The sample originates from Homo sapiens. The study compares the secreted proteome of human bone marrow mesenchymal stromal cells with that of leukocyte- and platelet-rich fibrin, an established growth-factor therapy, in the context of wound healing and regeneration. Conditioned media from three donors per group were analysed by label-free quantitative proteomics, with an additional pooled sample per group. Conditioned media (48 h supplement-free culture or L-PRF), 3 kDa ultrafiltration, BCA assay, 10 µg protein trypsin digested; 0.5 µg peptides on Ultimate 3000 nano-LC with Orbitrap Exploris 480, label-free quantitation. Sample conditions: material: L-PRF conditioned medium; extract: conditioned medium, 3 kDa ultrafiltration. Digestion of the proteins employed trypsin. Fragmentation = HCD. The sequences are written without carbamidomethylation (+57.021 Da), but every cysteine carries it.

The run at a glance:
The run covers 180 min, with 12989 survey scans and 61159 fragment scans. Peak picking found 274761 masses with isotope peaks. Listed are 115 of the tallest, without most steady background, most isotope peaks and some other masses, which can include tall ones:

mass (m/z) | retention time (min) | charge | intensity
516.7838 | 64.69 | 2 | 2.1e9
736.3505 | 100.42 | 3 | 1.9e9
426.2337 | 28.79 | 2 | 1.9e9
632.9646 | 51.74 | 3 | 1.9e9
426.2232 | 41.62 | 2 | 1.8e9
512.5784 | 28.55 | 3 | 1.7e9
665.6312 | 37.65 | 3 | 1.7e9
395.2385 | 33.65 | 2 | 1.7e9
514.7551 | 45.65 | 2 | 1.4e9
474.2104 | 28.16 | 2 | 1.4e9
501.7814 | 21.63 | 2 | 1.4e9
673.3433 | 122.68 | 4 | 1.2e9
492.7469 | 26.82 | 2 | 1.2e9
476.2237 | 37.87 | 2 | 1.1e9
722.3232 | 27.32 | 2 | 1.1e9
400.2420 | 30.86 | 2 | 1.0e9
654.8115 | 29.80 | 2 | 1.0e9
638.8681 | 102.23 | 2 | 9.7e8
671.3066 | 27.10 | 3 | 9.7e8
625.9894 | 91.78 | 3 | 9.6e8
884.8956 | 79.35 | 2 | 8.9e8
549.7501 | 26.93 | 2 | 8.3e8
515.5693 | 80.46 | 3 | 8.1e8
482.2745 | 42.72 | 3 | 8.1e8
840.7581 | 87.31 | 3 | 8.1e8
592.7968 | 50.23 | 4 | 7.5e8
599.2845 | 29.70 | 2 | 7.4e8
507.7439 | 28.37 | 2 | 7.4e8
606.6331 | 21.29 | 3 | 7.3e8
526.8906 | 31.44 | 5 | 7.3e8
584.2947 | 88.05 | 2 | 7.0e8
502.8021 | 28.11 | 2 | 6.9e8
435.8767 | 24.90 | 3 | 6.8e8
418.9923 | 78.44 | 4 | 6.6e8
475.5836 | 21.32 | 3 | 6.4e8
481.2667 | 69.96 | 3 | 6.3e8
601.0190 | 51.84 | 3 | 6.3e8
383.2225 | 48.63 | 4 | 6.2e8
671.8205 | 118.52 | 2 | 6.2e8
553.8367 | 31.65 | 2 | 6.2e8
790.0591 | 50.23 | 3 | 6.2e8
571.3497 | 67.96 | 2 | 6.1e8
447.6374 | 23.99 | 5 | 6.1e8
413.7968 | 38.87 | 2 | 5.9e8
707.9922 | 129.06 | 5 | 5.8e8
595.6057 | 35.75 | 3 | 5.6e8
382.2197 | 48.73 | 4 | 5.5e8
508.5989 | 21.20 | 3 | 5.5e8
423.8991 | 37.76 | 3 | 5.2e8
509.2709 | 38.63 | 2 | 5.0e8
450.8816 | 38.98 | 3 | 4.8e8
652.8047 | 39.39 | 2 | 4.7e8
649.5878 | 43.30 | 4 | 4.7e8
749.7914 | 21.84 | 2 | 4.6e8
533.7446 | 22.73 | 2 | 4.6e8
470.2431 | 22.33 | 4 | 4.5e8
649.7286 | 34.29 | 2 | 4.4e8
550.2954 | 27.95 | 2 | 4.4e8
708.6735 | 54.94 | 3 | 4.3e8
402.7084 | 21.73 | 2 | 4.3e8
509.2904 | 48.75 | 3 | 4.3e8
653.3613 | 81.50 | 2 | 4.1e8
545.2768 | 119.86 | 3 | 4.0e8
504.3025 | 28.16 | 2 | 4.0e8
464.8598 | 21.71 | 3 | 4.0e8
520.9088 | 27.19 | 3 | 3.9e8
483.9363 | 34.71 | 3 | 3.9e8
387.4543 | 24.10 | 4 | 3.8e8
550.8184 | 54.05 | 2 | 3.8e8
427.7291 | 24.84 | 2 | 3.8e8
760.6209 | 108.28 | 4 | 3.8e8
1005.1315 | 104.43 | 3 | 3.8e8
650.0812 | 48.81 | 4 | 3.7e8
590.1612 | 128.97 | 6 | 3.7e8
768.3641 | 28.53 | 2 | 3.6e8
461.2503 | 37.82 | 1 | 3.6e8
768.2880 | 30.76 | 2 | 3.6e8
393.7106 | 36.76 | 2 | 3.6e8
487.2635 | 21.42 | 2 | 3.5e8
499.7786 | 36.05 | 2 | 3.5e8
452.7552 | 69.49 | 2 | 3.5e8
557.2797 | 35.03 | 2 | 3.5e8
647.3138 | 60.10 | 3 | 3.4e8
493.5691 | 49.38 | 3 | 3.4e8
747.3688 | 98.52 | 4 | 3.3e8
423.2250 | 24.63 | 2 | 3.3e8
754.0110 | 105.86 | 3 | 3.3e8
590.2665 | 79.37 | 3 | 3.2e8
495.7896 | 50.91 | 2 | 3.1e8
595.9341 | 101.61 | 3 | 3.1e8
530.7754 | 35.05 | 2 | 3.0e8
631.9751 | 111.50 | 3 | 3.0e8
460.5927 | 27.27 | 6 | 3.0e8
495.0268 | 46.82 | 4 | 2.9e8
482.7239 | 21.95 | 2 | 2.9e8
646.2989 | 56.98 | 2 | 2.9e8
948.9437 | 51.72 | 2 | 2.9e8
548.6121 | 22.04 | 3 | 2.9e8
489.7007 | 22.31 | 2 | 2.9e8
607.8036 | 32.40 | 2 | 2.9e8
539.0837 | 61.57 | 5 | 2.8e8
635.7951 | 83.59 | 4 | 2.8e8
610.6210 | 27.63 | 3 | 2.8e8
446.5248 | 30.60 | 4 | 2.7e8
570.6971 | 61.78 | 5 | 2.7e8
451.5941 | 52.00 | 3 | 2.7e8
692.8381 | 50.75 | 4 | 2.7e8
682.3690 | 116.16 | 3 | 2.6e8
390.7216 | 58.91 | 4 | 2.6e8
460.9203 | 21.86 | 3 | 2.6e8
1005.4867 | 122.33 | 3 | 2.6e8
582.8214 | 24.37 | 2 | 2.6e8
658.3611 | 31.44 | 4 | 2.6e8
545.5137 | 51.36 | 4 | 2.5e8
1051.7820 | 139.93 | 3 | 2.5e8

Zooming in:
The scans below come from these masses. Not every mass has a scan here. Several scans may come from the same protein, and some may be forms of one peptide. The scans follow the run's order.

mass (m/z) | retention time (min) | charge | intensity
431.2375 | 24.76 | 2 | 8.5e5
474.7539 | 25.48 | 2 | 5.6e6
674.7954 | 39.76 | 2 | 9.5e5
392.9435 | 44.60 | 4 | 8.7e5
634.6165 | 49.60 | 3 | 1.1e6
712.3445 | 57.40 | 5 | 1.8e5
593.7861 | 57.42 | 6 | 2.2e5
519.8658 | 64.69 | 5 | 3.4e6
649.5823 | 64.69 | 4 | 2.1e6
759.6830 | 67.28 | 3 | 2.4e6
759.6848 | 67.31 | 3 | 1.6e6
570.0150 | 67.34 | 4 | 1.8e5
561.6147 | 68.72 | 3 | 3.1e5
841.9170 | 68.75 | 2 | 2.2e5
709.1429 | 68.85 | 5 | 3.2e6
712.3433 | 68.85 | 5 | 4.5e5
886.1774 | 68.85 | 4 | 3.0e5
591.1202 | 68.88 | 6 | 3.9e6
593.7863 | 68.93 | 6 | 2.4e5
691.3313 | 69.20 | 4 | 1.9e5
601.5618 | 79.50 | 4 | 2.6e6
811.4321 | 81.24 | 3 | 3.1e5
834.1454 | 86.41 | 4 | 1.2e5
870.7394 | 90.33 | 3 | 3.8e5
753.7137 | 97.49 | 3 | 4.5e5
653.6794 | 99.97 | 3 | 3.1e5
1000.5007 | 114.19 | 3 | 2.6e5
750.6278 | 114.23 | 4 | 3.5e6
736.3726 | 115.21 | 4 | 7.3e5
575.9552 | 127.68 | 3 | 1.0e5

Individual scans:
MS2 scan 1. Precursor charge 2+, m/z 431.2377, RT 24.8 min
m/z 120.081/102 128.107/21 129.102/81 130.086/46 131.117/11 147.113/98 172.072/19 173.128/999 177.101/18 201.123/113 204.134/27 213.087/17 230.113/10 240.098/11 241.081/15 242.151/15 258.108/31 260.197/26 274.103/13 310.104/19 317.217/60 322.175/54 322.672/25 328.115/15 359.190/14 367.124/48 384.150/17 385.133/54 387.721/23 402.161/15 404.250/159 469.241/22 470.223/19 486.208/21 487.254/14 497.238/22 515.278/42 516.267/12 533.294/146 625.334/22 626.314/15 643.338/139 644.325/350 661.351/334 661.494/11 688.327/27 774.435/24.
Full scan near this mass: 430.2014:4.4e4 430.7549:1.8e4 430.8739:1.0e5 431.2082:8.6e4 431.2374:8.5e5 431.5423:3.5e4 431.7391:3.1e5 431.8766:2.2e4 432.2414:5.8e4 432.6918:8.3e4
Labelled peaks:
| m/z | ion |
|---|---|
| 129.102 | y1-H2O |
| 130.086 | y1-NH3 |
| 147.113 | y1 |
| 173.128 | a2 |
| 201.123 | b2 |
| 230.113 | internal-QE-CO |
| 240.098 | internal-QE-H2O |
| 242.151 | internal-LQ |
| 258.108 | internal-QE |
| 260.197 | y2 |
| 274.103 | internal-ESG |
| 317.217 | y3 |
| 322.175 | y6-H2O^2+ |
| 387.721 | y7^2+ |
| 402.161 | internal-QESG |
| 404.250 | y4 |
| 515.278 | y5-H2O |
| 516.267 | y5-NH3 |
| 533.294 | y5 |
| 643.338 | y6-H2O |
| 644.325 | y6-NH3 |
| 661.351 | y6 |
| 774.435 | y7 |
Best candidate: SLQESGLK
Confidence in the match: 99%
Protein: Filamin-A (FLNA, P21333) (or a close relative)

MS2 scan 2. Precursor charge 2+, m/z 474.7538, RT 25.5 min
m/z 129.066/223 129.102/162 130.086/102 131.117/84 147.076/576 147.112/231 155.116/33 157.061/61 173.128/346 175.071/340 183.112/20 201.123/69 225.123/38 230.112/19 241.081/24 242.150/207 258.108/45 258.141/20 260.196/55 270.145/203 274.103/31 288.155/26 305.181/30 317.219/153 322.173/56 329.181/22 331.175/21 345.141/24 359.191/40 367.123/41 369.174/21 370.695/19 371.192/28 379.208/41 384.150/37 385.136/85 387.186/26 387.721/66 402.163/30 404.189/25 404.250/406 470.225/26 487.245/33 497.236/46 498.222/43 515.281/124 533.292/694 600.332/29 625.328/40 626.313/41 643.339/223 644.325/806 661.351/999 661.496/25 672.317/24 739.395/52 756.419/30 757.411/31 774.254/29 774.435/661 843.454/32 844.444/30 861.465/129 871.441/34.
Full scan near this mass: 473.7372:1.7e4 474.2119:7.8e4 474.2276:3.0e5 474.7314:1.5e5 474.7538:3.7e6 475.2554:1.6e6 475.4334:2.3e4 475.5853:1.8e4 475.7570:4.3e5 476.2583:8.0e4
Against scan 1, the neutral mass is about 87.03 Da heavier. Recurring here: that scan's y1, y2, y3, y4, y5, y6, y7 and y7^2+. Moved by the same mass: scan 1's b2 to 288.155 (b3 here).
Labelled peaks:
| m/z | ion |
|---|---|
| 129.102 | y1-H2O |
| 130.086 | y1-NH3 |
| 147.076 | a2 |
| 147.112 | y1 |
| 157.061 | b2-H2O |
| 173.128 | internal-SL-CO |
| 175.071 | b2 |
| 183.112 | internal-SL-H2O |
| 201.123 | internal-SL |
| 230.112 | internal-QE-CO |
| 242.150 | internal-LQ |
| 258.108 | internal-QE |
| 260.196 | y2 |
| 270.145 | b3-H2O |
| 274.103 | internal-ESG |
| 288.155 | b3 |
| 317.219 | y3 |
| 322.173 | y6-H2O^2+ |
| 329.181 | internal-SLQ |
| 331.175 | y6^2+ |
| 345.141 | internal-QES |
| 371.192 | internal-LQE |
| 379.208 | y7-NH3^2+ |
| 387.186 | internal-ESGL |
| 387.721 | y7^2+ |
| 402.163 | internal-QESG |
| 404.250 | y4 |
| 515.281 | y5-H2O |
| 533.292 | y5 |
| 643.339 | y6-H2O |
| 644.325 | y6-NH3 |
| 661.351 | y6 |
| 756.419 | y7-H2O |
| 757.411 | y7-NH3 |
| 774.435 | y7 |
| 843.454 | y8-H2O |
| 844.444 | y8-NH3 |
| 861.465 | y8 |
Best candidate: SSLQESGLK
Confidence in the match: 99%
Protein: Filamin-A (FLNA, P21333)

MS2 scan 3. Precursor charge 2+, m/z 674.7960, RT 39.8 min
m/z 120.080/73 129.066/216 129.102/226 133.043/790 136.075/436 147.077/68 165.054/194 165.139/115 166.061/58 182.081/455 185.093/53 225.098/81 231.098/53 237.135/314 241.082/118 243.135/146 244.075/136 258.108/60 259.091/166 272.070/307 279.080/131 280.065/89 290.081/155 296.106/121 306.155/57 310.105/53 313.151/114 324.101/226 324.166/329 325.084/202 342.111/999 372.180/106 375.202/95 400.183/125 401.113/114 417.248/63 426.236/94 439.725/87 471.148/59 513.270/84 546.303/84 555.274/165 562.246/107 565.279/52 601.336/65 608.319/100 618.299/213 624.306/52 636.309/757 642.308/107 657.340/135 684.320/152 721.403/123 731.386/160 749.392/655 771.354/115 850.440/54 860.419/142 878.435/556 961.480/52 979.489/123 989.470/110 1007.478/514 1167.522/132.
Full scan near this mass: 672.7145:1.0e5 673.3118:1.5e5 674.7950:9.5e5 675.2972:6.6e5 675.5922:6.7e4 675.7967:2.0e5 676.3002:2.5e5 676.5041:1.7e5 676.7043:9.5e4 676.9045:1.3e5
Labelled peaks:
| m/z | ion |
|---|---|
| 129.066 | internal-GA |
| 133.043 | immonium C(cam) |
| 136.075 | immonium Y |
| 182.081 | y1 |
| 185.093 | internal-SP |
| 225.098 | internal-HS |
| 231.098 | internal-EE-CO |
| 237.135 | b2 |
| 241.082 | internal-EE-H2O |
| 243.135 | internal-LE |
| 259.091 | internal-EE |
| 272.070 | internal-EC-H2O |
| 290.081 | internal-EC |
| 306.155 | b3-H2O |
| 313.151 | internal-PSGA |
| 324.101 | y2-H2O |
| 324.166 | b3 |
| 342.111 | y2 |
| 375.202 | b8^2+ |
| 426.236 | internal-PSGAL |
| 439.725 | b9^2+ |
| 471.148 | y3 |
| 555.274 | internal-PSGALE |
| 565.279 | b6 |
| 608.319 | a7 |
| 618.299 | b7-H2O |
| 636.309 | b7 |
| 721.403 | a8 |
| 731.386 | b8-H2O |
| 749.392 | b8 |
| 850.440 | a9 |
| 860.419 | b9-H2O |
| 878.435 | b9 |
| 979.489 | a10 |
| 989.470 | b10-H2O |
| 1007.478 | b10 |
Best candidate: VHSPSGALEECY
Confidence in the match: 99%
Protein: Filamin-A (FLNA, P21333)

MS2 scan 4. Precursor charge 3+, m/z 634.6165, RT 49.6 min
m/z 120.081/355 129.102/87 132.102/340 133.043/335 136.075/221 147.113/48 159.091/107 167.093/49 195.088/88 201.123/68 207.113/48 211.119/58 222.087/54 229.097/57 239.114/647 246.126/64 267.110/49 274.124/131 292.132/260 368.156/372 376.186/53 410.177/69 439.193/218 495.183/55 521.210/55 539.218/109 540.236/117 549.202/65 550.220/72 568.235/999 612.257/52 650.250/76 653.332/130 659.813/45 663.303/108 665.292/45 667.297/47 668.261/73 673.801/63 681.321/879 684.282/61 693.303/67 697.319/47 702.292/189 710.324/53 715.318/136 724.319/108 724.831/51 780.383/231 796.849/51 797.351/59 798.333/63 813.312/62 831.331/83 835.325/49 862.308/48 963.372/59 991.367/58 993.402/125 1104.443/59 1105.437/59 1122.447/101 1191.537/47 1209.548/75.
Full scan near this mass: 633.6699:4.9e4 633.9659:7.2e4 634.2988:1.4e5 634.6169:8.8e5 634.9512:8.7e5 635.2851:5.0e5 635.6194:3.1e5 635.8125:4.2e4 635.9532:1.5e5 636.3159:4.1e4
Labelled peaks:
| m/z | ion |
|---|---|
| 132.102 | y1 |
| 133.043 | immonium C(cam) |
| 136.075 | immonium Y |
| 211.119 | a2 |
| 239.114 | b2 |
| 267.110 | internal-HE |
| 274.124 | y2-H2O |
| 292.132 | y2 |
| 368.156 | b3 |
| 439.193 | b4 |
| 540.236 | a5 |
| 550.220 | b5-H2O |
| 568.235 | b5 |
| 663.303 | b6-H2O |
| 665.292 | b12-NH3^2+ |
| 673.801 | b12^2+ |
| 681.321 | b6 |
| 693.303 | y5 |
| 715.318 | b13-H2O^2+ |
| 724.319 | b13^2+ |
| 780.383 | b7 |
| 796.849 | b14-H2O^2+ |
| 797.351 | b14-NH3^2+ |
| 993.402 | y8 |
| 1104.443 | y9-H2O |
| 1105.437 | y9-NH3 |
| 1122.447 | y9 |
| 1191.537 | b11-H2O |
| 1209.548 | b11 |
Best candidate: THEAEIVEGENHTYCI
Confidence in the match: 99%
Protein: Filamin-A (FLNA, P21333)

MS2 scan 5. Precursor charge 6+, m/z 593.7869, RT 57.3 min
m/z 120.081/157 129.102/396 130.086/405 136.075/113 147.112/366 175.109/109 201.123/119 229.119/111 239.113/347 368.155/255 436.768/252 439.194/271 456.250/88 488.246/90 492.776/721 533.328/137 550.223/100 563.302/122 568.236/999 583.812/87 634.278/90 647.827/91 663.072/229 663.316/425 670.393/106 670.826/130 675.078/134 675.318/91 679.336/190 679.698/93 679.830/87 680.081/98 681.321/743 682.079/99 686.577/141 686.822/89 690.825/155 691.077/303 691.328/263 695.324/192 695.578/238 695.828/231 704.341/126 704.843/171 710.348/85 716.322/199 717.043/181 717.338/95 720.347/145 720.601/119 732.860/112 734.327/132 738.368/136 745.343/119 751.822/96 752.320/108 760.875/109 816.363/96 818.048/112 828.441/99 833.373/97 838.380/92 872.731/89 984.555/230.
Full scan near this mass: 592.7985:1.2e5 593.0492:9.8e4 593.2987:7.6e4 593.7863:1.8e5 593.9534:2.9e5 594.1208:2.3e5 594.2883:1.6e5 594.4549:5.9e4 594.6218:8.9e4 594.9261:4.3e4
Relative to scan 4, the neutral mass is about 1655.85 Da heavier. Recurring here: scan 4's b2, b3, b4, b5 and b6.
Labelled peaks:
| m/z | ion |
|---|---|
| 120.081 | immonium F |
| 129.102 | y1-H2O |
| 130.086 | y1-NH3 |
| 136.075 | immonium Y |
| 147.112 | y1 |
| 239.113 | b2 |
| 368.155 | b3 |
| 439.194 | b4 |
| 456.250 | y9-CH4SO^2+ |
| 488.246 | y9^2+ |
| 533.328 | y5 |
| 550.223 | b5-H2O |
| 568.236 | b5 |
| 663.316 | b6-H2O |
| 670.393 | y6 |
| 681.321 | b6 |
| 704.341 | y18^3+ |
| 828.441 | y8 |
Best candidate: THEAEIVEGENHTYCIRFVPAEM(+15.99)GTHTVSVK
Confidence in the match: 90%
Protein: Filamin-A (FLNA, P21333)

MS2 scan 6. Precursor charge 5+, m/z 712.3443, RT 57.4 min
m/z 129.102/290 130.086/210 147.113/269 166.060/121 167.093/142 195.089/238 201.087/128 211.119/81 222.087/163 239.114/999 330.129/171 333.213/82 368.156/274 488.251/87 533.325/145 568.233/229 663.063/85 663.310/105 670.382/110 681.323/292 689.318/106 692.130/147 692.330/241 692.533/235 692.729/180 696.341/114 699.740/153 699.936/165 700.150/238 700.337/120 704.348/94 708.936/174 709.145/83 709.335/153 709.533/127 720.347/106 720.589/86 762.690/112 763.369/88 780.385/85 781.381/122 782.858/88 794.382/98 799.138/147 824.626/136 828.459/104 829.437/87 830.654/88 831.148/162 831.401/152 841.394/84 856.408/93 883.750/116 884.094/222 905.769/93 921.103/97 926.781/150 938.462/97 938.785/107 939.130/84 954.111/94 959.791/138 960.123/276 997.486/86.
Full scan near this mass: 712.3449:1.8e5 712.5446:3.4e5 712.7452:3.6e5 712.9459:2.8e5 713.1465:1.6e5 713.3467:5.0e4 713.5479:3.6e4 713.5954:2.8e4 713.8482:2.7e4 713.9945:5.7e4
Same neutral mass as scan 5, at another charge and at about the same time. The peaks in common include scan 5's b5, b6, y1, y5, y6, y8, y9^2+ and y18^3+.
Labelled peaks:
| m/z | ion |
|---|---|
| 129.102 | y1-H2O |
| 130.086 | y1-NH3 |
| 147.113 | y1 |
| 201.087 | internal-EA |
| 211.119 | a2 |
| 239.114 | b2 |
| 330.129 | internal-EAE |
| 333.213 | y3 |
| 368.156 | b3 |
| 488.251 | y9^2+ |
| 533.325 | y5 |
| 568.233 | b5 |
| 663.310 | b6-H2O |
| 670.382 | y6 |
| 681.323 | b6 |
| 692.130 | y30^5+ |
| 692.330 | y30^5+ 13C |
| 692.533 | y30^5+ 13C2 |
| 692.729 | y30^5+ 13C3 |
| 704.348 | y18^3+ |
| 708.936 | precursor-NH3^5+ |
| 762.690 | b19^3+ |
| 780.385 | b7 |
| 828.459 | y8 |
| 883.750 | y23^3+ |
| 926.781 | y24^3+ |
| 959.791 | y25^3+ |
| 960.123 | y25^3+ 13C |
| 997.486 | y26^3+ |
Best candidate: THEAEIVEGENHTYCIRFVPAEM(+15.99)GTHTVSVK
Confidence in the match: 90%
Protein: Filamin-A (FLNA, P21333)

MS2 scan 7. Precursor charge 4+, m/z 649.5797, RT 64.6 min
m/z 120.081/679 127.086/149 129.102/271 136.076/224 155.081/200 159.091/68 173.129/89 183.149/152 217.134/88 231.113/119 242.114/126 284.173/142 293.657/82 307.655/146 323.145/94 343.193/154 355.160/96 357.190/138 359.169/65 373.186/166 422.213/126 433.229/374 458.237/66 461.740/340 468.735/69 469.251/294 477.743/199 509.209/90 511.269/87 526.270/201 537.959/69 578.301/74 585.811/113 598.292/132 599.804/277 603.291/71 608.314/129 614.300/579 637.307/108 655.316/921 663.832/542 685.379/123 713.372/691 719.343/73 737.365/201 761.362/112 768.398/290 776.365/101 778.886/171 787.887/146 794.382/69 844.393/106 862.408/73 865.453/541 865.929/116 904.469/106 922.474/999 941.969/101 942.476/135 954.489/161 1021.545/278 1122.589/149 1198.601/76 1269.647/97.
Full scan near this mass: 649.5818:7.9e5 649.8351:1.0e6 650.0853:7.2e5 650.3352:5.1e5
Labelled peaks:
| m/z | ion |
|---|---|
| 120.081 | immonium F |
| 127.086 | internal-PG-CO |
| 129.102 | y1-H2O |
| 136.076 | immonium Y |
| 155.081 | internal-PG |
| 242.114 | internal-PGS |
| 284.173 | y2 |
| 307.655 | b5^2+ |
| 323.145 | internal-GQH |
| 357.190 | b6^2+ |
| 373.186 | internal-PFQ |
| 422.213 | internal-GQHV |
| 433.229 | y9^2+ |
| 461.740 | y10^2+ |
| 468.735 | b9-H2O^2+ |
| 469.251 | y5 |
| 477.743 | b9^2+ |
| 511.269 | y11^2+ |
| 526.270 | b10^2+ |
| 598.292 | y6 |
| 599.804 | b11^2+ |
| 614.300 | b5 |
| 637.307 | y7-H2O |
| 655.316 | y7 |
| 663.832 | b12^2+ |
| 685.379 | a6 |
| 713.372 | b6 |
| 737.365 | b13^2+ |
| 768.398 | y8 |
| 778.886 | b14-H2O^2+ |
| 787.887 | b14^2+ |
| 865.453 | y9 |
| 865.929 | b16^2+ |
| 904.469 | y10-H2O |
| 922.474 | y10 |
| 941.969 | y19^2+ |
| 942.476 | y19^2+ 13C |
| 1021.545 | y11 |
| 1122.589 | y12 |
| 1198.601 | b11 |
| 1269.647 | y13 |
Best candidate: YKGQHVPGSPFQFTVGPLGEGGAHK
Confidence in the match: 90%
Protein: Filamin-A (FLNA, P21333)

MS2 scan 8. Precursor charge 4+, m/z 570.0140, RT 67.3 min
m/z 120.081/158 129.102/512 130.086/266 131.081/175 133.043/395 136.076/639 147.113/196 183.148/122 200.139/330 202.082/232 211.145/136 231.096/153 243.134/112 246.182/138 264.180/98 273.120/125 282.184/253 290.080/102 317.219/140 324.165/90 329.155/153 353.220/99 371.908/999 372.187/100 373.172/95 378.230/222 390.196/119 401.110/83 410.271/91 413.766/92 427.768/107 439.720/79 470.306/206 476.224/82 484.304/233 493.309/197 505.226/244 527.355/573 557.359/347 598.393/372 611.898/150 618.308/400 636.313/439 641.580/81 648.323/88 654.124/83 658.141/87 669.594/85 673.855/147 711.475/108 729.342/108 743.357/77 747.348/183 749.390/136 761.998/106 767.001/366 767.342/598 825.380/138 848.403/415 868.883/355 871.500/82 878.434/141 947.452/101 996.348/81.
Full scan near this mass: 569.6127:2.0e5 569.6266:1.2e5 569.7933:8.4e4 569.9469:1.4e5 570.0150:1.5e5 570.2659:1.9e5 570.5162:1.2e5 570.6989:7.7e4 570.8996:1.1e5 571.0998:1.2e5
Compared with scan 3, this peptide measures about 928.45 Da heavier. Shared peaks include scan 3's b3, b7, b8, b9 and b9^2+.
Labelled peaks:
| m/z | ion |
|---|---|
| 129.102 | y1-H2O |
| 130.086 | y1-NH3 |
| 133.043 | immonium C(cam) |
| 136.076 | immonium Y |
| 147.113 | y1 |
| 324.165 | b3 |
| 372.187 | y3-H2O |
| 373.172 | y3-NH3 |
| 390.196 | y3 |
| 439.720 | b9^2+ |
| 505.226 | y4 |
| 618.308 | y5 |
| 636.313 | b7 |
| 729.342 | y6-H2O |
| 747.348 | y6 |
| 749.390 | b8 |
| 848.403 | y7 |
| 878.434 | b9 |
| 947.452 | y8 |
Best candidate: VHSPSGALEECYVTEIDQDK
Confidence in the match: 99%
Protein: Filamin-A (FLNA, P21333)

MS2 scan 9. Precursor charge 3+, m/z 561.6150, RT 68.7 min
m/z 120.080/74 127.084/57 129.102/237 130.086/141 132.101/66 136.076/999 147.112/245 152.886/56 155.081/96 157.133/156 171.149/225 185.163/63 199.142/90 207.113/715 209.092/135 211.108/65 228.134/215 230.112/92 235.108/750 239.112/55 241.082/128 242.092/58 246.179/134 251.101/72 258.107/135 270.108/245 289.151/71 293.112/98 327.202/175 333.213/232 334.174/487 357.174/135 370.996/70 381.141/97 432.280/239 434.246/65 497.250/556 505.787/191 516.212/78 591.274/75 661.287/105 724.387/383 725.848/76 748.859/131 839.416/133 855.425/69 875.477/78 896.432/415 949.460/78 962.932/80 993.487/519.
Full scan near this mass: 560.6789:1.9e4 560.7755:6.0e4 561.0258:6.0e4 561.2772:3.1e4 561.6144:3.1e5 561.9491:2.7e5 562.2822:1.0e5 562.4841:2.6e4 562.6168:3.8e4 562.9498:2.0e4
Labelled peaks:
| m/z | ion |
|---|---|
| 129.102 | y1-H2O |
| 130.086 | y1-NH3 |
| 136.076 | immonium Y |
| 147.112 | y1 |
| 155.081 | internal-PG |
| 171.149 | internal-VV-CO |
| 199.142 | internal-VV |
| 207.113 | a2 |
| 228.134 | internal-VQ |
| 230.112 | internal-QE-CO |
| 235.108 | b2 |
| 246.179 | y2 |
| 258.107 | internal-QE |
| 270.108 | internal-PGD |
| 293.112 | internal-YE |
| 327.202 | internal-VVQ |
| 333.213 | y3 |
| 334.174 | b3 |
| 357.174 | internal-VQE |
| 432.280 | y4 |
| 497.250 | y9^2+ |
| 724.387 | y6 |
| 839.416 | y7 |
| 896.432 | y8 |
| 993.487 | y9 |
Best candidate: AYVVQEPGDYEVSVK
Confidence in the match: 99%
Protein: Filamin-A (FLNA, P21333)

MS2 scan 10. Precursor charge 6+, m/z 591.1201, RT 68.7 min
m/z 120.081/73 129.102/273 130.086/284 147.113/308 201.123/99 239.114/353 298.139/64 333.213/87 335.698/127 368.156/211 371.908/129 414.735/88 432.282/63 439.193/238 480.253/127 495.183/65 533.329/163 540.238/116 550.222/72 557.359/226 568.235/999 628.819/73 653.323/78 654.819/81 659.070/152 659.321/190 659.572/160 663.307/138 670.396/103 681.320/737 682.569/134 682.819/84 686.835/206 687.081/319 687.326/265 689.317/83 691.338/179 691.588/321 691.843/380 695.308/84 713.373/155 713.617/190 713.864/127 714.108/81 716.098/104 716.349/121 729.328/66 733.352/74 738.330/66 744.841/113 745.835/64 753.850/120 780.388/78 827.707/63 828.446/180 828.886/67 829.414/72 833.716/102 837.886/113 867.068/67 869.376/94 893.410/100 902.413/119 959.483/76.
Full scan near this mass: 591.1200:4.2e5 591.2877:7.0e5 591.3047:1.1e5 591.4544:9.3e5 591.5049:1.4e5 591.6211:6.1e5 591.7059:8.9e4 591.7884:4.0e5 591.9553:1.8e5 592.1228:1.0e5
Relative to scan 5, the neutral mass is about 16.00 Da lighter. Recurring here: that scan's b2, b3, b4, b5, b6, y1 and y5. Moved by the same mass, divided by the ion's charge: scan 5's y9^2+ to 480.253.
Labelled peaks:
| m/z | ion |
|---|---|
| 120.081 | immonium F |
| 129.102 | y1-H2O |
| 130.086 | y1-NH3 |
| 147.113 | y1 |
| 201.123 | internal-TV |
| 239.114 | b2 |
| 298.139 | internal-PAE |
| 333.213 | y3 |
| 335.698 | y6^2+ |
| 368.156 | b3 |
| 414.735 | y8^2+ |
| 432.282 | y4 |
| 439.193 | b4 |
| 480.253 | y9^2+ |
| 533.329 | y5 |
| 540.238 | a5 |
| 550.222 | b5-H2O |
| 568.235 | b5 |
| 628.819 | y12^2+ |
| 653.323 | a6 |
| 663.307 | b6-H2O |
| 681.320 | b6 |
| 780.388 | b7 |
Best candidate: THEAEIVEGENHTYCIRFVPAEMGTHTVSVK
Confidence in the match: 90%
Protein: Filamin-A (FLNA, P21333)

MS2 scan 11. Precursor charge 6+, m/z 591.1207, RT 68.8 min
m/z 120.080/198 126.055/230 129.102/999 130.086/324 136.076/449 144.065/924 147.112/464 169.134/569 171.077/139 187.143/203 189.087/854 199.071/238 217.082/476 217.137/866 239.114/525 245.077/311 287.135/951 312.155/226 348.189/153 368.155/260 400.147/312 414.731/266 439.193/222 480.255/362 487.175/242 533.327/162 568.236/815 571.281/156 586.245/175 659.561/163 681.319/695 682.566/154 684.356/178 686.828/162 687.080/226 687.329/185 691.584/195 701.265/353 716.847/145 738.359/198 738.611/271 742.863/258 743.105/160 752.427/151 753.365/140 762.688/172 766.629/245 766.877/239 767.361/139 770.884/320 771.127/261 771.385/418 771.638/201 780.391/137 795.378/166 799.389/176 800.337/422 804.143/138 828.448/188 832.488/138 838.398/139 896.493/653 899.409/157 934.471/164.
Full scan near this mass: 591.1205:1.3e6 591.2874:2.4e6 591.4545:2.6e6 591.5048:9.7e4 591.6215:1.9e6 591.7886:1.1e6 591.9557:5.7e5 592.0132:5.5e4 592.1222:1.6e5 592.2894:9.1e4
Same precursor as scan 10 and at about the same time. Recurring here: scan 10's b4, b5, b6, b7, y1, y5, y8^2+ and y9^2+.
Labelled peaks:
| m/z | ion |
|---|---|
| 120.080 | immonium F |
| 129.102 | y1-H2O |
| 130.086 | y1-NH3 |
| 136.076 | immonium Y |
| 147.112 | y1 |
| 239.114 | b2 |
| 368.155 | b3 |
| 414.731 | y8^2+ |
| 439.193 | b4 |
| 480.255 | y9^2+ |
| 533.327 | y5 |
| 568.236 | b5 |
| 571.281 | y11-H2O^2+ |
| 681.319 | b6 |
| 762.688 | b19^3+ |
| 780.391 | b7 |
| 828.448 | y8 |
Best candidate: THEAEIVEGENHTYCIRFVPAEMGTHTVSVK
Confidence in the match: 90%
Protein: Filamin-A (FLNA, P21333)

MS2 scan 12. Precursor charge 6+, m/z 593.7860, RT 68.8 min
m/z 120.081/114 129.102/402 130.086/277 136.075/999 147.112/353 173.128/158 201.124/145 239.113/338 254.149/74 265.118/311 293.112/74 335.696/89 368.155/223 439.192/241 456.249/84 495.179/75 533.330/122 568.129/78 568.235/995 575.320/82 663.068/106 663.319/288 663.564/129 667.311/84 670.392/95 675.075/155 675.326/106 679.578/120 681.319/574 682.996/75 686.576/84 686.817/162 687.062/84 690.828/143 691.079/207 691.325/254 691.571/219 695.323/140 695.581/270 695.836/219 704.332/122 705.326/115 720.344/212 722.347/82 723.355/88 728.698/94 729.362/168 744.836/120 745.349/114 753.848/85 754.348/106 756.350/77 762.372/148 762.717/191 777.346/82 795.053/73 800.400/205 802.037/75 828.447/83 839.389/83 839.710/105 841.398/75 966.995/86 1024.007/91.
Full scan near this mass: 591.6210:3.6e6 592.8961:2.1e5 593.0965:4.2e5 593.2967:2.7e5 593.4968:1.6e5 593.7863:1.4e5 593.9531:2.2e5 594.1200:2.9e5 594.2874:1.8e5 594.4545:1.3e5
Same precursor as scan 5, but 11 min later. Shared peaks include scan 5's b2, b3, b4, b5, b6, y1, y5 and y6.
Labelled peaks:
| m/z | ion |
|---|---|
| 120.081 | immonium F |
| 129.102 | y1-H2O |
| 130.086 | y1-NH3 |
| 136.075 | immonium Y |
| 147.112 | y1 |
| 173.128 | internal-TV-CO |
| 201.124 | internal-TV |
| 239.113 | b2 |
| 265.118 | internal-TY |
| 335.696 | y6^2+ |
| 368.155 | b3 |
| 439.192 | b4 |
| 533.330 | y5 |
| 568.235 | b5 |
| 670.392 | y6 |
| 681.319 | b6 |
| 762.372 | b7-H2O |
Best candidate: THEAEIVEGENHTYCIRFVPAEM(+15.99)GTHTVSVK
Confidence in the match: 90%
Protein: Filamin-A (FLNA, P21333)

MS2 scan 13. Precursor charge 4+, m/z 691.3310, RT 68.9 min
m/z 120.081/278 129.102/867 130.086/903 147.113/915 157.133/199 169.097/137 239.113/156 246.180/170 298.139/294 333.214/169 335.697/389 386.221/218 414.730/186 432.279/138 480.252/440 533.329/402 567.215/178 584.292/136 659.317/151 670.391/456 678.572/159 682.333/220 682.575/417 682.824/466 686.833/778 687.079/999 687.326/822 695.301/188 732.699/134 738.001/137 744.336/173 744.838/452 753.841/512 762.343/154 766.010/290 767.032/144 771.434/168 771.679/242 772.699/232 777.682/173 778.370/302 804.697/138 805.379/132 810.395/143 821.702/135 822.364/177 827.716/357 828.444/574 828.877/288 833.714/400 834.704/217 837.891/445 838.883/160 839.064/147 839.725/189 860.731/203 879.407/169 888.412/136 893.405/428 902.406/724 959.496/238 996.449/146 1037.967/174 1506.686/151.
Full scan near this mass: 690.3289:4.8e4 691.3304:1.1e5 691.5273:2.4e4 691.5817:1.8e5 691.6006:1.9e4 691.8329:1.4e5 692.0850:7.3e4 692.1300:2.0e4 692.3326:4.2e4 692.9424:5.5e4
Relative to scan 10, this peptide measures about 779.38 Da lighter. The peaks in common include scan 10's y1, y3, y4, y5, y6^2+, y8^2+ and y9^2+.
Labelled peaks:
| m/z | ion |
|---|---|
| 120.081 | immonium F |
| 129.102 | y1-H2O |
| 130.086 | y1-NH3 |
| 147.113 | y1 |
| 169.097 | internal-PA |
| 239.113 | internal-HT |
| 246.180 | y2 |
| 298.139 | internal-PAE |
| 333.214 | y3 |
| 335.697 | y6^2+ |
| 386.221 | y7^2+ |
| 414.730 | y8^2+ |
| 432.279 | y4 |
| 480.252 | y9^2+ |
| 533.329 | y5 |
| 567.215 | b5 |
| 670.391 | y6 |
| 686.833 | precursor-H2O^4+ |
| 687.079 | precursor-NH3^4+ |
| 687.326 | precursor-NH3^4+ 13C |
| 695.301 | b11-H2O^2+ |
| 732.699 | y19^3+ |
| 744.838 | b12-H2O^2+ |
| 753.841 | b12^2+ |
| 771.434 | y7 |
| 777.682 | b20^3+ |
| 828.444 | y8 |
| 828.877 | b14-H2O^2+ |
| 837.891 | b14^2+ |
| 839.725 | b22^3+ |
| 893.405 | b15-H2O^2+ |
| 902.406 | b15^2+ |
| 959.496 | y9 |
| 996.449 | b17^2+ |
| 1037.967 | b18-H2O^2+ |
| 1506.686 | b12 |
Best candidate: EGENHTYCIRFVPAEMGTHTVSVK
Confidence in the match: 99%
Protein: Filamin-A (FLNA, P21333)

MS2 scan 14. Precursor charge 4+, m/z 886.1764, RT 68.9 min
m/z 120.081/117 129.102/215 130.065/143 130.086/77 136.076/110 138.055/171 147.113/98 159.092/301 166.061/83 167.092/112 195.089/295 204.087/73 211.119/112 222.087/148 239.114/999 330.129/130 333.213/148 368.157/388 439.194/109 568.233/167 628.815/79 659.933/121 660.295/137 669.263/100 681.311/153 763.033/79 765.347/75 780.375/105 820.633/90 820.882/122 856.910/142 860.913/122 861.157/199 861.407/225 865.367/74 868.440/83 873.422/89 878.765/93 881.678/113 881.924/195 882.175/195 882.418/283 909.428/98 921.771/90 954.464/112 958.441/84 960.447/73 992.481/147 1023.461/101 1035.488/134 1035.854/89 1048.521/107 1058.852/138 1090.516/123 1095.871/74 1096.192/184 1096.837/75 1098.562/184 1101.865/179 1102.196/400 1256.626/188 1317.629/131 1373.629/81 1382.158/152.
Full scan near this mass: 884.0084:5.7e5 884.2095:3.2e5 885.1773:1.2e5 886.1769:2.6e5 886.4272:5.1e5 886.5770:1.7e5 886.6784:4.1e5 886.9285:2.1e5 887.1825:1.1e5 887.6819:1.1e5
Same neutral mass as scan 10, at another charge and at about the same time. Shared peaks include that scan's b3, b4, b5, b6, b7, y1, y3 and y12^2+.
Labelled peaks:
| m/z | ion |
|---|---|
| 120.081 | immonium F |
| 129.102 | y1-H2O |
| 130.086 | y1-NH3 |
| 136.076 | immonium Y |
| 147.113 | y1 |
| 211.119 | a2 |
| 239.114 | b2 |
| 330.129 | internal-EAE |
| 333.213 | y3 |
| 368.157 | b3 |
| 439.194 | b4 |
| 568.233 | b5 |
| 628.815 | y12^2+ |
| 681.311 | b6 |
| 780.375 | b7 |
| 860.913 | y30^4+ |
| 861.157 | y30^4+ 13C |
| 861.407 | y30^4+ 13C2 |
| 881.678 | precursor-H2O^4+ |
| 881.924 | precursor-NH3^4+ |
| 882.175 | precursor-NH3^4+ 13C |
| 909.428 | b8 |
| 954.464 | y25^3+ |
| 1058.852 | y28^3+ |
| 1098.562 | y19^2+ |
| 1101.865 | y29^3+ |
| 1102.196 | y29^3+ 13C |
| 1256.626 | y12 |
Best candidate: THEAEIVEGENHTYCIRFVPAEMGTHTVSVK
Confidence in the match: 90%
Protein: Filamin-A (FLNA, P21333)

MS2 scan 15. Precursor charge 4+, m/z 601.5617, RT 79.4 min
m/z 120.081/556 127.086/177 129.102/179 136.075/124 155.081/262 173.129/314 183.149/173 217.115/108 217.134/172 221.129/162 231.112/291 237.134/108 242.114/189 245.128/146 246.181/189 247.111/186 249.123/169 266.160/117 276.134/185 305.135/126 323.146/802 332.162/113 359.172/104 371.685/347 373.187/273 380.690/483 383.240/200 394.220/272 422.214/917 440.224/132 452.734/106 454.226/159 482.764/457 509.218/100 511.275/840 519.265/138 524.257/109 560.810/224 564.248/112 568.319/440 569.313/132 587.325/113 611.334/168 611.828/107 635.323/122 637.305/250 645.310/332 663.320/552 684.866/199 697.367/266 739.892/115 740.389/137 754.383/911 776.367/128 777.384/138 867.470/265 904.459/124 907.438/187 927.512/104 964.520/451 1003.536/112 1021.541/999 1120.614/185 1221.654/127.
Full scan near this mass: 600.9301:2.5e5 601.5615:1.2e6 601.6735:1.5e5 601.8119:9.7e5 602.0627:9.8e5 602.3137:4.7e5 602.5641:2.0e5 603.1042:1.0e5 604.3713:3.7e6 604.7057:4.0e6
Labelled peaks:
| m/z | ion |
|---|---|
| 120.081 | immonium F |
| 127.086 | internal-PG-CO |
| 155.081 | internal-PG |
| 217.134 | internal-PF-CO |
| 221.129 | internal-FT-CO |
| 231.112 | internal-FT-H2O |
| 237.134 | internal-HV |
| 242.114 | internal-PGS |
| 245.128 | internal-PF |
| 246.181 | y2 |
| 249.123 | internal-FT |
| 266.160 | internal-HK |
| 276.134 | internal-FQ |
| 305.135 | b3-H2O |
| 323.146 | b3 |
| 332.162 | b7^2+ |
| 371.685 | b8-H2O^2+ |
| 373.187 | internal-PFQ |
| 380.690 | b8^2+ |
| 383.240 | y3 |
| 394.220 | a4 |
| 422.214 | b4 |
| 454.226 | b9^2+ |
| 482.764 | y10^2+ |
| 511.275 | y11^2+ |
| 519.265 | b5 |
| 560.810 | y12^2+ |
| 568.319 | y6 |
| 611.334 | y13^2+ |
| 635.323 | a7 |
| 645.310 | b7-H2O |
| 663.320 | b7 |
| 684.866 | y14^2+ |
| 697.367 | y7 |
| 739.892 | y15-H2O^2+ |
| 740.389 | y15-NH3^2+ |
| 754.383 | y8 |
| 867.470 | y9 |
| 907.438 | b9 |
| 964.520 | y10 |
| 1003.536 | y11-H2O |
| 1021.541 | y11 |
| 1120.614 | y12 |
| 1221.654 | y13 |
Best candidate: GQHVPGSPFQFTVGPLGEGGAHKV
Confidence in the match: 99%
Protein: Filamin-A (FLNA, P21333) (or a close relative)

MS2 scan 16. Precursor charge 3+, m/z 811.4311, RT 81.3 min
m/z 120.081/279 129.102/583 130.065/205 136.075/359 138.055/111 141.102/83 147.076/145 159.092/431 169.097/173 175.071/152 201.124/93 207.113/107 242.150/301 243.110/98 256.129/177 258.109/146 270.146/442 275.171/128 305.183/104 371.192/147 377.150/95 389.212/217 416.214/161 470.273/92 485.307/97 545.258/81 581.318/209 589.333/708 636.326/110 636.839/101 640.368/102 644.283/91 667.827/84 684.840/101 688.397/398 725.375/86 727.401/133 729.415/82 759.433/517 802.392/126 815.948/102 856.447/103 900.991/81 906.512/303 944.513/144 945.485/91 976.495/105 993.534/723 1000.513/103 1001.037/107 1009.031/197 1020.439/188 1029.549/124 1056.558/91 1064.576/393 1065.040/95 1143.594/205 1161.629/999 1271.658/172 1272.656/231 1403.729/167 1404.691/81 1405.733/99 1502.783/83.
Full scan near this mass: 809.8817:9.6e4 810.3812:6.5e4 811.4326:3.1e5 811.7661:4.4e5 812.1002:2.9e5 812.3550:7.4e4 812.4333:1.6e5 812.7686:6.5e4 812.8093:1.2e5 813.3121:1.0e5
Labelled peaks:
| m/z | ion |
|---|---|
| 120.081 | immonium F |
| 129.102 | y1-H2O |
| 141.102 | internal-PA-CO |
| 147.076 | a2 |
| 169.097 | internal-PA |
| 175.071 | b2 |
| 201.124 | y2-NH3 |
| 242.150 | internal-LQ |
| 243.110 | internal-NQ |
| 256.129 | internal-PAS |
| 258.109 | internal-QE |
| 270.146 | b3-H2O |
| 275.171 | y3 |
| 371.192 | internal-LQE |
| 389.212 | y4 |
| 416.214 | b4 |
| 470.273 | internal-KVNQ |
| 545.258 | b5 |
| 581.318 | y12^2+ |
| 589.333 | y6 |
| 636.326 | b12^2+ |
| 636.839 | y13-NH3^2+ |
| 688.397 | y7 |
| 759.433 | y8 |
| 802.392 | b8 |
| 815.948 | y16^2+ |
| 900.991 | y18^2+ |
| 906.512 | y9 |
| 944.513 | y19^2+ |
| 976.495 | y10-NH3 |
| 993.534 | y10 |
| 1000.513 | y20-NH3^2+ |
| 1009.031 | y20^2+ |
| 1029.549 | b10 |
| 1064.576 | y11 |
| 1143.594 | b11 |
| 1161.629 | y12 |
| 1271.658 | b12 |
| 1272.656 | y13-NH3 |
| 1403.729 | y14 |
| 1502.783 | y15 |
Best candidate: SSLQESGLKVNQPASFAVSLNGAK
Confidence in the match: 99%
Protein: Filamin-A (FLNA, P21333)

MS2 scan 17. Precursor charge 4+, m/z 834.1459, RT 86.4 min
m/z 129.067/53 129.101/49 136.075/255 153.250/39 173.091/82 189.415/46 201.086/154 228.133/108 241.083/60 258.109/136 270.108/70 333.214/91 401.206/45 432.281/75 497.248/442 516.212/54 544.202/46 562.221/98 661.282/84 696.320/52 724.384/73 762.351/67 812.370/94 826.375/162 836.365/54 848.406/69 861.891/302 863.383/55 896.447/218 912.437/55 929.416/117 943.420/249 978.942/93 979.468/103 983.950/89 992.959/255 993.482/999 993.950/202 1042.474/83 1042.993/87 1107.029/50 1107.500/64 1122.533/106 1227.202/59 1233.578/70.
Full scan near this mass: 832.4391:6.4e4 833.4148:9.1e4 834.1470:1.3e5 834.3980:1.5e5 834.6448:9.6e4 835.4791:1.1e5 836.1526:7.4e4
Compared with scan 9, this peptide measures about 1650.73 Da heavier. The peaks in common include that scan's y3, y4, y6, y8, y9 and y9^2+.
Labelled peaks:
| m/z | ion |
|---|---|
| 129.101 | y1-H2O |
| 136.075 | immonium Y |
| 173.091 | a2 |
| 201.086 | b2 |
| 228.133 | internal-VQ |
| 258.109 | internal-QE |
| 270.108 | internal-PGD |
| 333.214 | y3 |
| 401.206 | b4 |
| 432.281 | y4 |
| 497.248 | y9^2+ |
| 661.282 | internal-PGDYEV |
| 724.384 | y6 |
| 826.375 | b15^2+ |
| 861.891 | b16^2+ |
| 896.447 | y8 |
| 943.420 | b17^2+ |
| 983.950 | b18-H2O^2+ |
| 992.959 | b18^2+ |
| 993.482 | y9 |
| 1042.474 | b19^2+ |
| 1122.533 | y10 |
| 1233.578 | y11-NH3 |
Best candidate: AEISFEDRKDGSCGVAYVVQEPGDYEVSVK
Confidence in the match: 90%
Protein: Filamin-A (FLNA, P21333)

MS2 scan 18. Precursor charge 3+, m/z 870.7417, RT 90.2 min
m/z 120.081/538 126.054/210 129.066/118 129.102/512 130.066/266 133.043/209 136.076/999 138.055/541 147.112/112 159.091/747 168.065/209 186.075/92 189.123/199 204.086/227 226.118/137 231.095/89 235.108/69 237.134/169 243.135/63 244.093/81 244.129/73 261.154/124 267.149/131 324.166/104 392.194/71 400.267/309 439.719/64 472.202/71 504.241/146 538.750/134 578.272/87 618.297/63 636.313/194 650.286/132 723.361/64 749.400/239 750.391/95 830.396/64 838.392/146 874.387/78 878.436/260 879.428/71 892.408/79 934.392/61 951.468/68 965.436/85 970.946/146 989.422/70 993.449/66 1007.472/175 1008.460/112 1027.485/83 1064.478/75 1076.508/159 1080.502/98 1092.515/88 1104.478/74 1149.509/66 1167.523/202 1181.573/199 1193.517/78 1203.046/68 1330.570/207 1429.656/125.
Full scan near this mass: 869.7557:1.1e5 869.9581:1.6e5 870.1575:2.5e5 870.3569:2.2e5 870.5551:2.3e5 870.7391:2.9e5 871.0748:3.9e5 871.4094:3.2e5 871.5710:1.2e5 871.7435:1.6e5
Against scan 8, this peptide measures about 333.18 Da heavier. Shared peaks include that scan's b3, b7, b8, b9 and b9^2+. Shifted by that mass: that scan's y3 to 723.361 (y6 here), y4 to 838.392 (y7 here), y5 to 951.468 (y8 here), y6 to 1080.502 (y9 here), y7 to 1181.573 (y10 here).
Labelled peaks:
| m/z | ion |
|---|---|
| 133.043 | immonium C(cam) |
| 136.076 | immonium Y |
| 189.123 | y2 |
| 237.134 | b2 |
| 324.166 | b3 |
| 439.719 | b9^2+ |
| 472.202 | internal-IDQD |
| 504.241 | b10^2+ |
| 578.272 | y5-NH3 |
| 618.297 | b7-H2O |
| 636.313 | b7 |
| 723.361 | y6 |
| 749.400 | b8 |
| 838.392 | y7 |
| 878.436 | b9 |
| 951.468 | y8 |
| 1007.472 | b10 |
| 1008.460 | b18^2+ |
| 1080.502 | y9 |
| 1149.509 | b11-H2O |
| 1167.523 | b11 |
| 1181.573 | y10 |
| 1203.046 | b21-NH3^2+ |
| 1330.570 | b12 |
| 1429.656 | b13 |
Best candidate: VHSPSGALEECYVTEIDQDKYAV
Confidence in the match: 99%
Protein: Filamin-A (FLNA, P21333)

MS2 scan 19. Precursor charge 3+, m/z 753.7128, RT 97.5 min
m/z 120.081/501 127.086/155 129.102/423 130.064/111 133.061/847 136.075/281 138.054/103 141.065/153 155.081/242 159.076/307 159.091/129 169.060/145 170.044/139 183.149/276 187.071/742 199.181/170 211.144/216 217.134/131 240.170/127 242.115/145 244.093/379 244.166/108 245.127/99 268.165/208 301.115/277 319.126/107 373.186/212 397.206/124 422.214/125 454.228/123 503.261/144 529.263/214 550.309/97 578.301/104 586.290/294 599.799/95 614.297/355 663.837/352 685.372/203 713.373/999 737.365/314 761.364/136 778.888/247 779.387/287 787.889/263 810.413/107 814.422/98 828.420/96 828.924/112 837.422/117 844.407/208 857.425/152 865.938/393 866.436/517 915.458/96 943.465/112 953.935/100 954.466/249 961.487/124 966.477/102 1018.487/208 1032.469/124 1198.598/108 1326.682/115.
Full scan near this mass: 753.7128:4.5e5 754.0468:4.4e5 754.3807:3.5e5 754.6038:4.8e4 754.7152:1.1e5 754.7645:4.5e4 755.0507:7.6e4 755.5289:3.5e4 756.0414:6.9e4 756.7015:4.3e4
Against scan 7, the neutral mass is about 336.17 Da lighter. Recurring here: that scan's b5, b6, b11, b11^2+, b12^2+, b13^2+, b14^2+ and b16^2+. Shifted by that mass: that scan's y10 to 586.290 (y7 here).
Labelled peaks:
| m/z | ion |
|---|---|
| 120.081 | immonium F |
| 127.086 | internal-PG-CO |
| 133.061 | y2 |
| 136.075 | immonium Y |
| 155.081 | internal-PG |
| 159.076 | internal-GE-CO |
| 169.060 | internal-GE-H2O |
| 183.149 | internal-PL-CO |
| 187.071 | internal-GE |
| 211.144 | internal-PL |
| 217.134 | internal-PF-CO |
| 242.115 | internal-PGS |
| 244.093 | y3-H2O |
| 245.127 | internal-PF |
| 268.165 | internal-GPL |
| 301.115 | y4-H2O |
| 319.126 | y4 |
| 373.186 | internal-PFQ |
| 397.206 | b7-NH3^2+ |
| 422.214 | internal-GQHV |
| 454.228 | internal-PLGEG |
| 529.263 | y6 |
| 586.290 | y7 |
| 599.799 | b11^2+ |
| 614.297 | b5 |
| 663.837 | b12^2+ |
| 713.373 | b6 |
| 737.365 | b13^2+ |
| 778.888 | b14-H2O^2+ |
| 779.387 | b14-NH3^2+ |
| 787.889 | b14^2+ |
| 810.413 | b7 |
| 828.420 | b15-H2O^2+ |
| 828.924 | b15-NH3^2+ |
| 837.422 | b15^2+ |
| 857.425 | b16-NH3^2+ |
| 865.938 | b16^2+ |
| 866.436 | b16^2+ 13C |
| 915.458 | y10-H2O |
| 954.466 | b9 |
| 1198.598 | b11 |
| 1326.682 | b12 |
Best candidate: YKGQHVPGSPFQFTVGPLGEGG
Confidence in the match: 99%
Protein: Filamin-A (FLNA, P21333)

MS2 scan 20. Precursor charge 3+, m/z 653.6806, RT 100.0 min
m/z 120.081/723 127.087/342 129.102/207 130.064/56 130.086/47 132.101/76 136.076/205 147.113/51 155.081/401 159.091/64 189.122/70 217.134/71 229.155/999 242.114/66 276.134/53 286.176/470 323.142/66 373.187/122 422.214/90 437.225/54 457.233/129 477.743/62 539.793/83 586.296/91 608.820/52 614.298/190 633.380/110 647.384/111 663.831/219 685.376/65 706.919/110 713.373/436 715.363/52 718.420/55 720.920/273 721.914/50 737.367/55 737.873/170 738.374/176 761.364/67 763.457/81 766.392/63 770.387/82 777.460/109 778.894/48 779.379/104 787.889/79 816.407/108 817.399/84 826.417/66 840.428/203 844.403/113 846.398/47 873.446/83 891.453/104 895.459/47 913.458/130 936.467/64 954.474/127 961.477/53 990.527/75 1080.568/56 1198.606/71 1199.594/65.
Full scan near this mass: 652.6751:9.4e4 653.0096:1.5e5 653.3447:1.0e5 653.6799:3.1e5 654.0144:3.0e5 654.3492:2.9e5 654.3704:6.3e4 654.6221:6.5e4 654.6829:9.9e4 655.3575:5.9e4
Compared with scan 19, this peptide measures about 300.10 Da lighter. Shared peaks include that scan's b5, b6, b9, b11, b12^2+, b13^2+ and b14^2+.
Labelled peaks:
| m/z | ion |
|---|---|
| 120.081 | immonium F |
| 127.087 | internal-PG-CO |
| 132.101 | y1 |
| 136.076 | immonium Y |
| 155.081 | internal-PG |
| 229.155 | y2 |
| 242.114 | internal-PGS |
| 276.134 | internal-FQ |
| 286.176 | y3 |
| 373.187 | internal-PFQ |
| 422.214 | internal-GQHV |
| 477.743 | b9^2+ |
| 614.298 | b5 |
| 663.831 | b12^2+ |
| 685.376 | a6 |
| 713.373 | b6 |
| 737.367 | b13^2+ |
| 778.894 | b14-H2O^2+ |
| 779.379 | b14-NH3^2+ |
| 787.889 | b14^2+ |
| 891.453 | y8-NH3 |
| 936.467 | b9-H2O |
| 954.474 | b9 |
| 1198.606 | b11 |
Best candidate: YKGQHVPGSPFQFTVGPL
Confidence in the match: 90%
Protein: Filamin-A (FLNA, P21333)

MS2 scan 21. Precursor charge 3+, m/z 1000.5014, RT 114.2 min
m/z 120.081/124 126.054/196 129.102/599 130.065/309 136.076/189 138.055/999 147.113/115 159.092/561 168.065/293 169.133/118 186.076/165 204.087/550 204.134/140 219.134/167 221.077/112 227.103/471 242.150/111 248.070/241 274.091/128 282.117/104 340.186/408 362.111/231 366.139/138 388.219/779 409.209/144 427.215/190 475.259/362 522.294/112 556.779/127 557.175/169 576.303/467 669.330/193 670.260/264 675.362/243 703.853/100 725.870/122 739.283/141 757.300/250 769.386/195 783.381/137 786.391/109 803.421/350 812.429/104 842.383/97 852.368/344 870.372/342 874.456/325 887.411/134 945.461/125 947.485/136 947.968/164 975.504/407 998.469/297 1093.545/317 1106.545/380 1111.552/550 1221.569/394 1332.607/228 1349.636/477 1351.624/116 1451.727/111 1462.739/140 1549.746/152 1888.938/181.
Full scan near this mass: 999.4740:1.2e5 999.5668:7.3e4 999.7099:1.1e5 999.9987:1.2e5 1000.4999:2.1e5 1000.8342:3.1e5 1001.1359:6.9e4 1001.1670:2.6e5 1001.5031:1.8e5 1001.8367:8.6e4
Labelled peaks:
| m/z | ion |
|---|---|
| 129.102 | y1-H2O |
| 147.113 | y1 |
| 204.134 | y2 |
| 227.103 | internal-PE |
| 242.150 | internal-IQ |
| 282.117 | b3 |
| 340.186 | internal-IPE |
| 388.219 | y4 |
| 427.215 | internal-PEIS |
| 475.259 | y5 |
| 557.175 | b5 |
| 576.303 | y6 |
| 669.330 | b12^2+ |
| 670.260 | b6 |
| 675.362 | y7 |
| 725.870 | b13^2+ |
| 739.283 | b7-H2O |
| 757.300 | b7 |
| 769.386 | b14^2+ |
| 786.391 | y8-NH3 |
| 803.421 | y8 |
| 842.383 | a8 |
| 852.368 | b8-H2O |
| 870.372 | b8 |
| 874.456 | y9 |
| 947.485 | b17^2+ |
| 975.504 | y10 |
| 998.469 | b9 |
| 1093.545 | b10-H2O |
| 1106.545 | y11 |
| 1111.552 | b10 |
| 1221.569 | y12 |
| 1332.607 | y13-NH3 |
| 1349.636 | y13 |
| 1462.739 | y14 |
| 1549.746 | y15 |
| 1888.938 | y18 |
Best candidate: GSHCDLSLKIPEISIQDMTAQVTSPSGK
Confidence in the match: 99%
Protein: Filamin-A (FLNA, P21333)

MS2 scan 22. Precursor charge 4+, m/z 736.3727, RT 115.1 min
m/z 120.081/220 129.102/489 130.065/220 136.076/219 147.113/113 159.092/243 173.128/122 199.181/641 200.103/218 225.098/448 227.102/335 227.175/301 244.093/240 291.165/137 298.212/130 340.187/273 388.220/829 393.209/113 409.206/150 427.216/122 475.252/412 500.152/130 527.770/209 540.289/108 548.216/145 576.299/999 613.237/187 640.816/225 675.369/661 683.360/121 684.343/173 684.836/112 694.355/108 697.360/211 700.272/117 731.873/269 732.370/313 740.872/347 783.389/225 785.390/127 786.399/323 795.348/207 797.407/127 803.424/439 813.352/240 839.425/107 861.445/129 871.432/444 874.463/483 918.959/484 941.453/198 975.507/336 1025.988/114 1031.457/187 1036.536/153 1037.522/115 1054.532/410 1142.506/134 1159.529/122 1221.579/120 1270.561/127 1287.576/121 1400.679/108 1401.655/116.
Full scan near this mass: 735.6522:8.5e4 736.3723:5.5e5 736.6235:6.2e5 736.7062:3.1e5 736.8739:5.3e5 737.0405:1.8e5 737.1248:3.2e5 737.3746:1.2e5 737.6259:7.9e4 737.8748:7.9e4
Relative to scan 21, this peptide measures about 57.02 Da lighter. The peaks in common include scan 21's y4, y5, y6, y7, y8, y9, y10 and y12. Moved by the same mass: scan 21's b3 to 225.098 (b2 here), b5 to 500.152 (b4 here), b6 to 613.237 (b5 here), b7 to 700.272 (b6 here), b8 to 813.352 (b7 here).
Labelled peaks:
| m/z | ion |
|---|---|
| 129.102 | y1-H2O |
| 147.113 | y1 |
| 200.103 | internal-AQ |
| 225.098 | b2 |
| 227.102 | internal-PE |
| 244.093 | internal-QD |
| 291.165 | y3 |
| 340.187 | internal-IPE |
| 388.220 | y4 |
| 393.209 | y8-H2O^2+ |
| 427.216 | internal-PEIS |
| 475.252 | y5 |
| 500.152 | b4 |
| 527.770 | b9^2+ |
| 576.299 | y6 |
| 613.237 | b5 |
| 640.816 | b11^2+ |
| 675.369 | y7 |
| 697.360 | b12^2+ |
| 700.272 | b6 |
| 731.873 | y14^2+ |
| 732.370 | b13-NH3^2+ |
| 740.872 | b13^2+ |
| 786.399 | y8-NH3 |
| 795.348 | b7-H2O |
| 797.407 | b14^2+ |
| 803.424 | y8 |
| 813.352 | b7 |
| 861.445 | b15^2+ |
| 874.463 | y9 |
| 918.959 | b16^2+ |
| 941.453 | b8 |
| 975.507 | y10 |
| 1025.988 | b18-H2O^2+ |
| 1036.536 | b9-H2O |
| 1037.522 | b9-NH3 |
| 1054.532 | b9 |
| 1221.579 | y12 |
Best candidate: SHCDLSLKIPEISIQDMTAQVTSPSGK
Confidence in the match: 99%
Protein: Filamin-A (FLNA, P21333)

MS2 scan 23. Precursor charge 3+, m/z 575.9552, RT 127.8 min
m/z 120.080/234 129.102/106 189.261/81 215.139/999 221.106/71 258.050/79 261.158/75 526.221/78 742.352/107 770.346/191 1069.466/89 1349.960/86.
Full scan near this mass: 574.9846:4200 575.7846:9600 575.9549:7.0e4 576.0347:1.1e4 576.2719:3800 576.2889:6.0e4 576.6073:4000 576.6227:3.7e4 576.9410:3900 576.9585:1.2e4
Labelled peaks:
| m/z | ion |
|---|---|
| 120.080 | immonium F |
| 215.139 | y2 |
| 526.221 | b9-H2O^2+ |
| 742.352 | a6 |
| 770.346 | b6 |
| 1069.466 | b9 |
Best candidate: FNEEHIPDSPFVVPV
Confidence in the match: 60%
Next best: none of these (confidence 40%)
Protein: Filamin-A (FLNA, P21333), if the peptide is right

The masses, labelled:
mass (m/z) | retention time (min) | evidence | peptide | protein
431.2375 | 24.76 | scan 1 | SLQESGLK | FLNA (or a close relative)
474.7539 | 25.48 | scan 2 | SSLQESGLK | FLNA
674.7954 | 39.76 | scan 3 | VHSPSGALEECY | FLNA
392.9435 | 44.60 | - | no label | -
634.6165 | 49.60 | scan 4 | THEAEIVEGENHTYCI | FLNA
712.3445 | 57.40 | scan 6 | THEAEIVEGENHTYCIRFVPAEM(+15.99)GTHTVSVK | FLNA
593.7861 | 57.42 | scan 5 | THEAEIVEGENHTYCIRFVPAEM(+15.99)GTHTVSVK | FLNA
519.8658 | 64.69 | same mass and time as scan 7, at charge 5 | YKGQHVPGSPFQFTVGPLGEGGAHK | FLNA
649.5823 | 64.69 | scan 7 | YKGQHVPGSPFQFTVGPLGEGGAHK | FLNA
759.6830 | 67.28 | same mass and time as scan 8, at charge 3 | VHSPSGALEECYVTEIDQDK | FLNA
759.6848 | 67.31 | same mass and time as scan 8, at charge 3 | VHSPSGALEECYVTEIDQDK | FLNA
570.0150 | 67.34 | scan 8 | VHSPSGALEECYVTEIDQDK | FLNA
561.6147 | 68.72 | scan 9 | AYVVQEPGDYEVSVK | FLNA
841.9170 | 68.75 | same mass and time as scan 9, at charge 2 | AYVVQEPGDYEVSVK | FLNA
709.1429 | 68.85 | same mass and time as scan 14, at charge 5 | THEAEIVEGENHTYCIRFVPAEMGTHTVSVK | FLNA
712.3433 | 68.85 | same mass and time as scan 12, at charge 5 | THEAEIVEGENHTYCIRFVPAEM(+15.99)GTHTVSVK | FLNA
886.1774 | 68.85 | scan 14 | THEAEIVEGENHTYCIRFVPAEMGTHTVSVK | FLNA
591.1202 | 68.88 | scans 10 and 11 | THEAEIVEGENHTYCIRFVPAEMGTHTVSVK | FLNA
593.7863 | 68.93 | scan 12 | THEAEIVEGENHTYCIRFVPAEM(+15.99)GTHTVSVK | FLNA
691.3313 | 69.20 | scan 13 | EGENHTYCIRFVPAEMGTHTVSVK | FLNA
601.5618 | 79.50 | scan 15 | GQHVPGSPFQFTVGPLGEGGAHKV | FLNA (or a close relative)
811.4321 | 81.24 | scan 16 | SSLQESGLKVNQPASFAVSLNGAK | FLNA
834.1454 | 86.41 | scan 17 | AEISFEDRKDGSCGVAYVVQEPGDYEVSVK | FLNA
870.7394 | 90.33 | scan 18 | VHSPSGALEECYVTEIDQDKYAV | FLNA
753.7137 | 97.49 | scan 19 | YKGQHVPGSPFQFTVGPLGEGG | FLNA
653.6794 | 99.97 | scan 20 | YKGQHVPGSPFQFTVGPL | FLNA
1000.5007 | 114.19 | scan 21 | GSHCDLSLKIPEISIQDMTAQVTSPSGK | FLNA
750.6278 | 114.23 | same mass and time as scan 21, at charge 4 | GSHCDLSLKIPEISIQDMTAQVTSPSGK | FLNA
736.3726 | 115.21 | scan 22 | SHCDLSLKIPEISIQDMTAQVTSPSGK | FLNA
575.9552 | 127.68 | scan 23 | FNEEHIPDSPFVVPV (uncertain) | FLNA, if the peptide is right

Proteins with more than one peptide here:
- Scans 1, 2, 3, 4, 5, 6, 7, 8, 9, 10, 11, 12, 13, 14, 15, 16, 17, 18, 19, 20, 21 and 22: 17 peptides of Filamin-A (FLNA, P21333). These scans cover residues 2157-2241, 2281-2310, 2338-2361 and 2368-2390 of its 2647 residues. 2 of the peptides could also come from a close relative. Scan 23 may belong here too.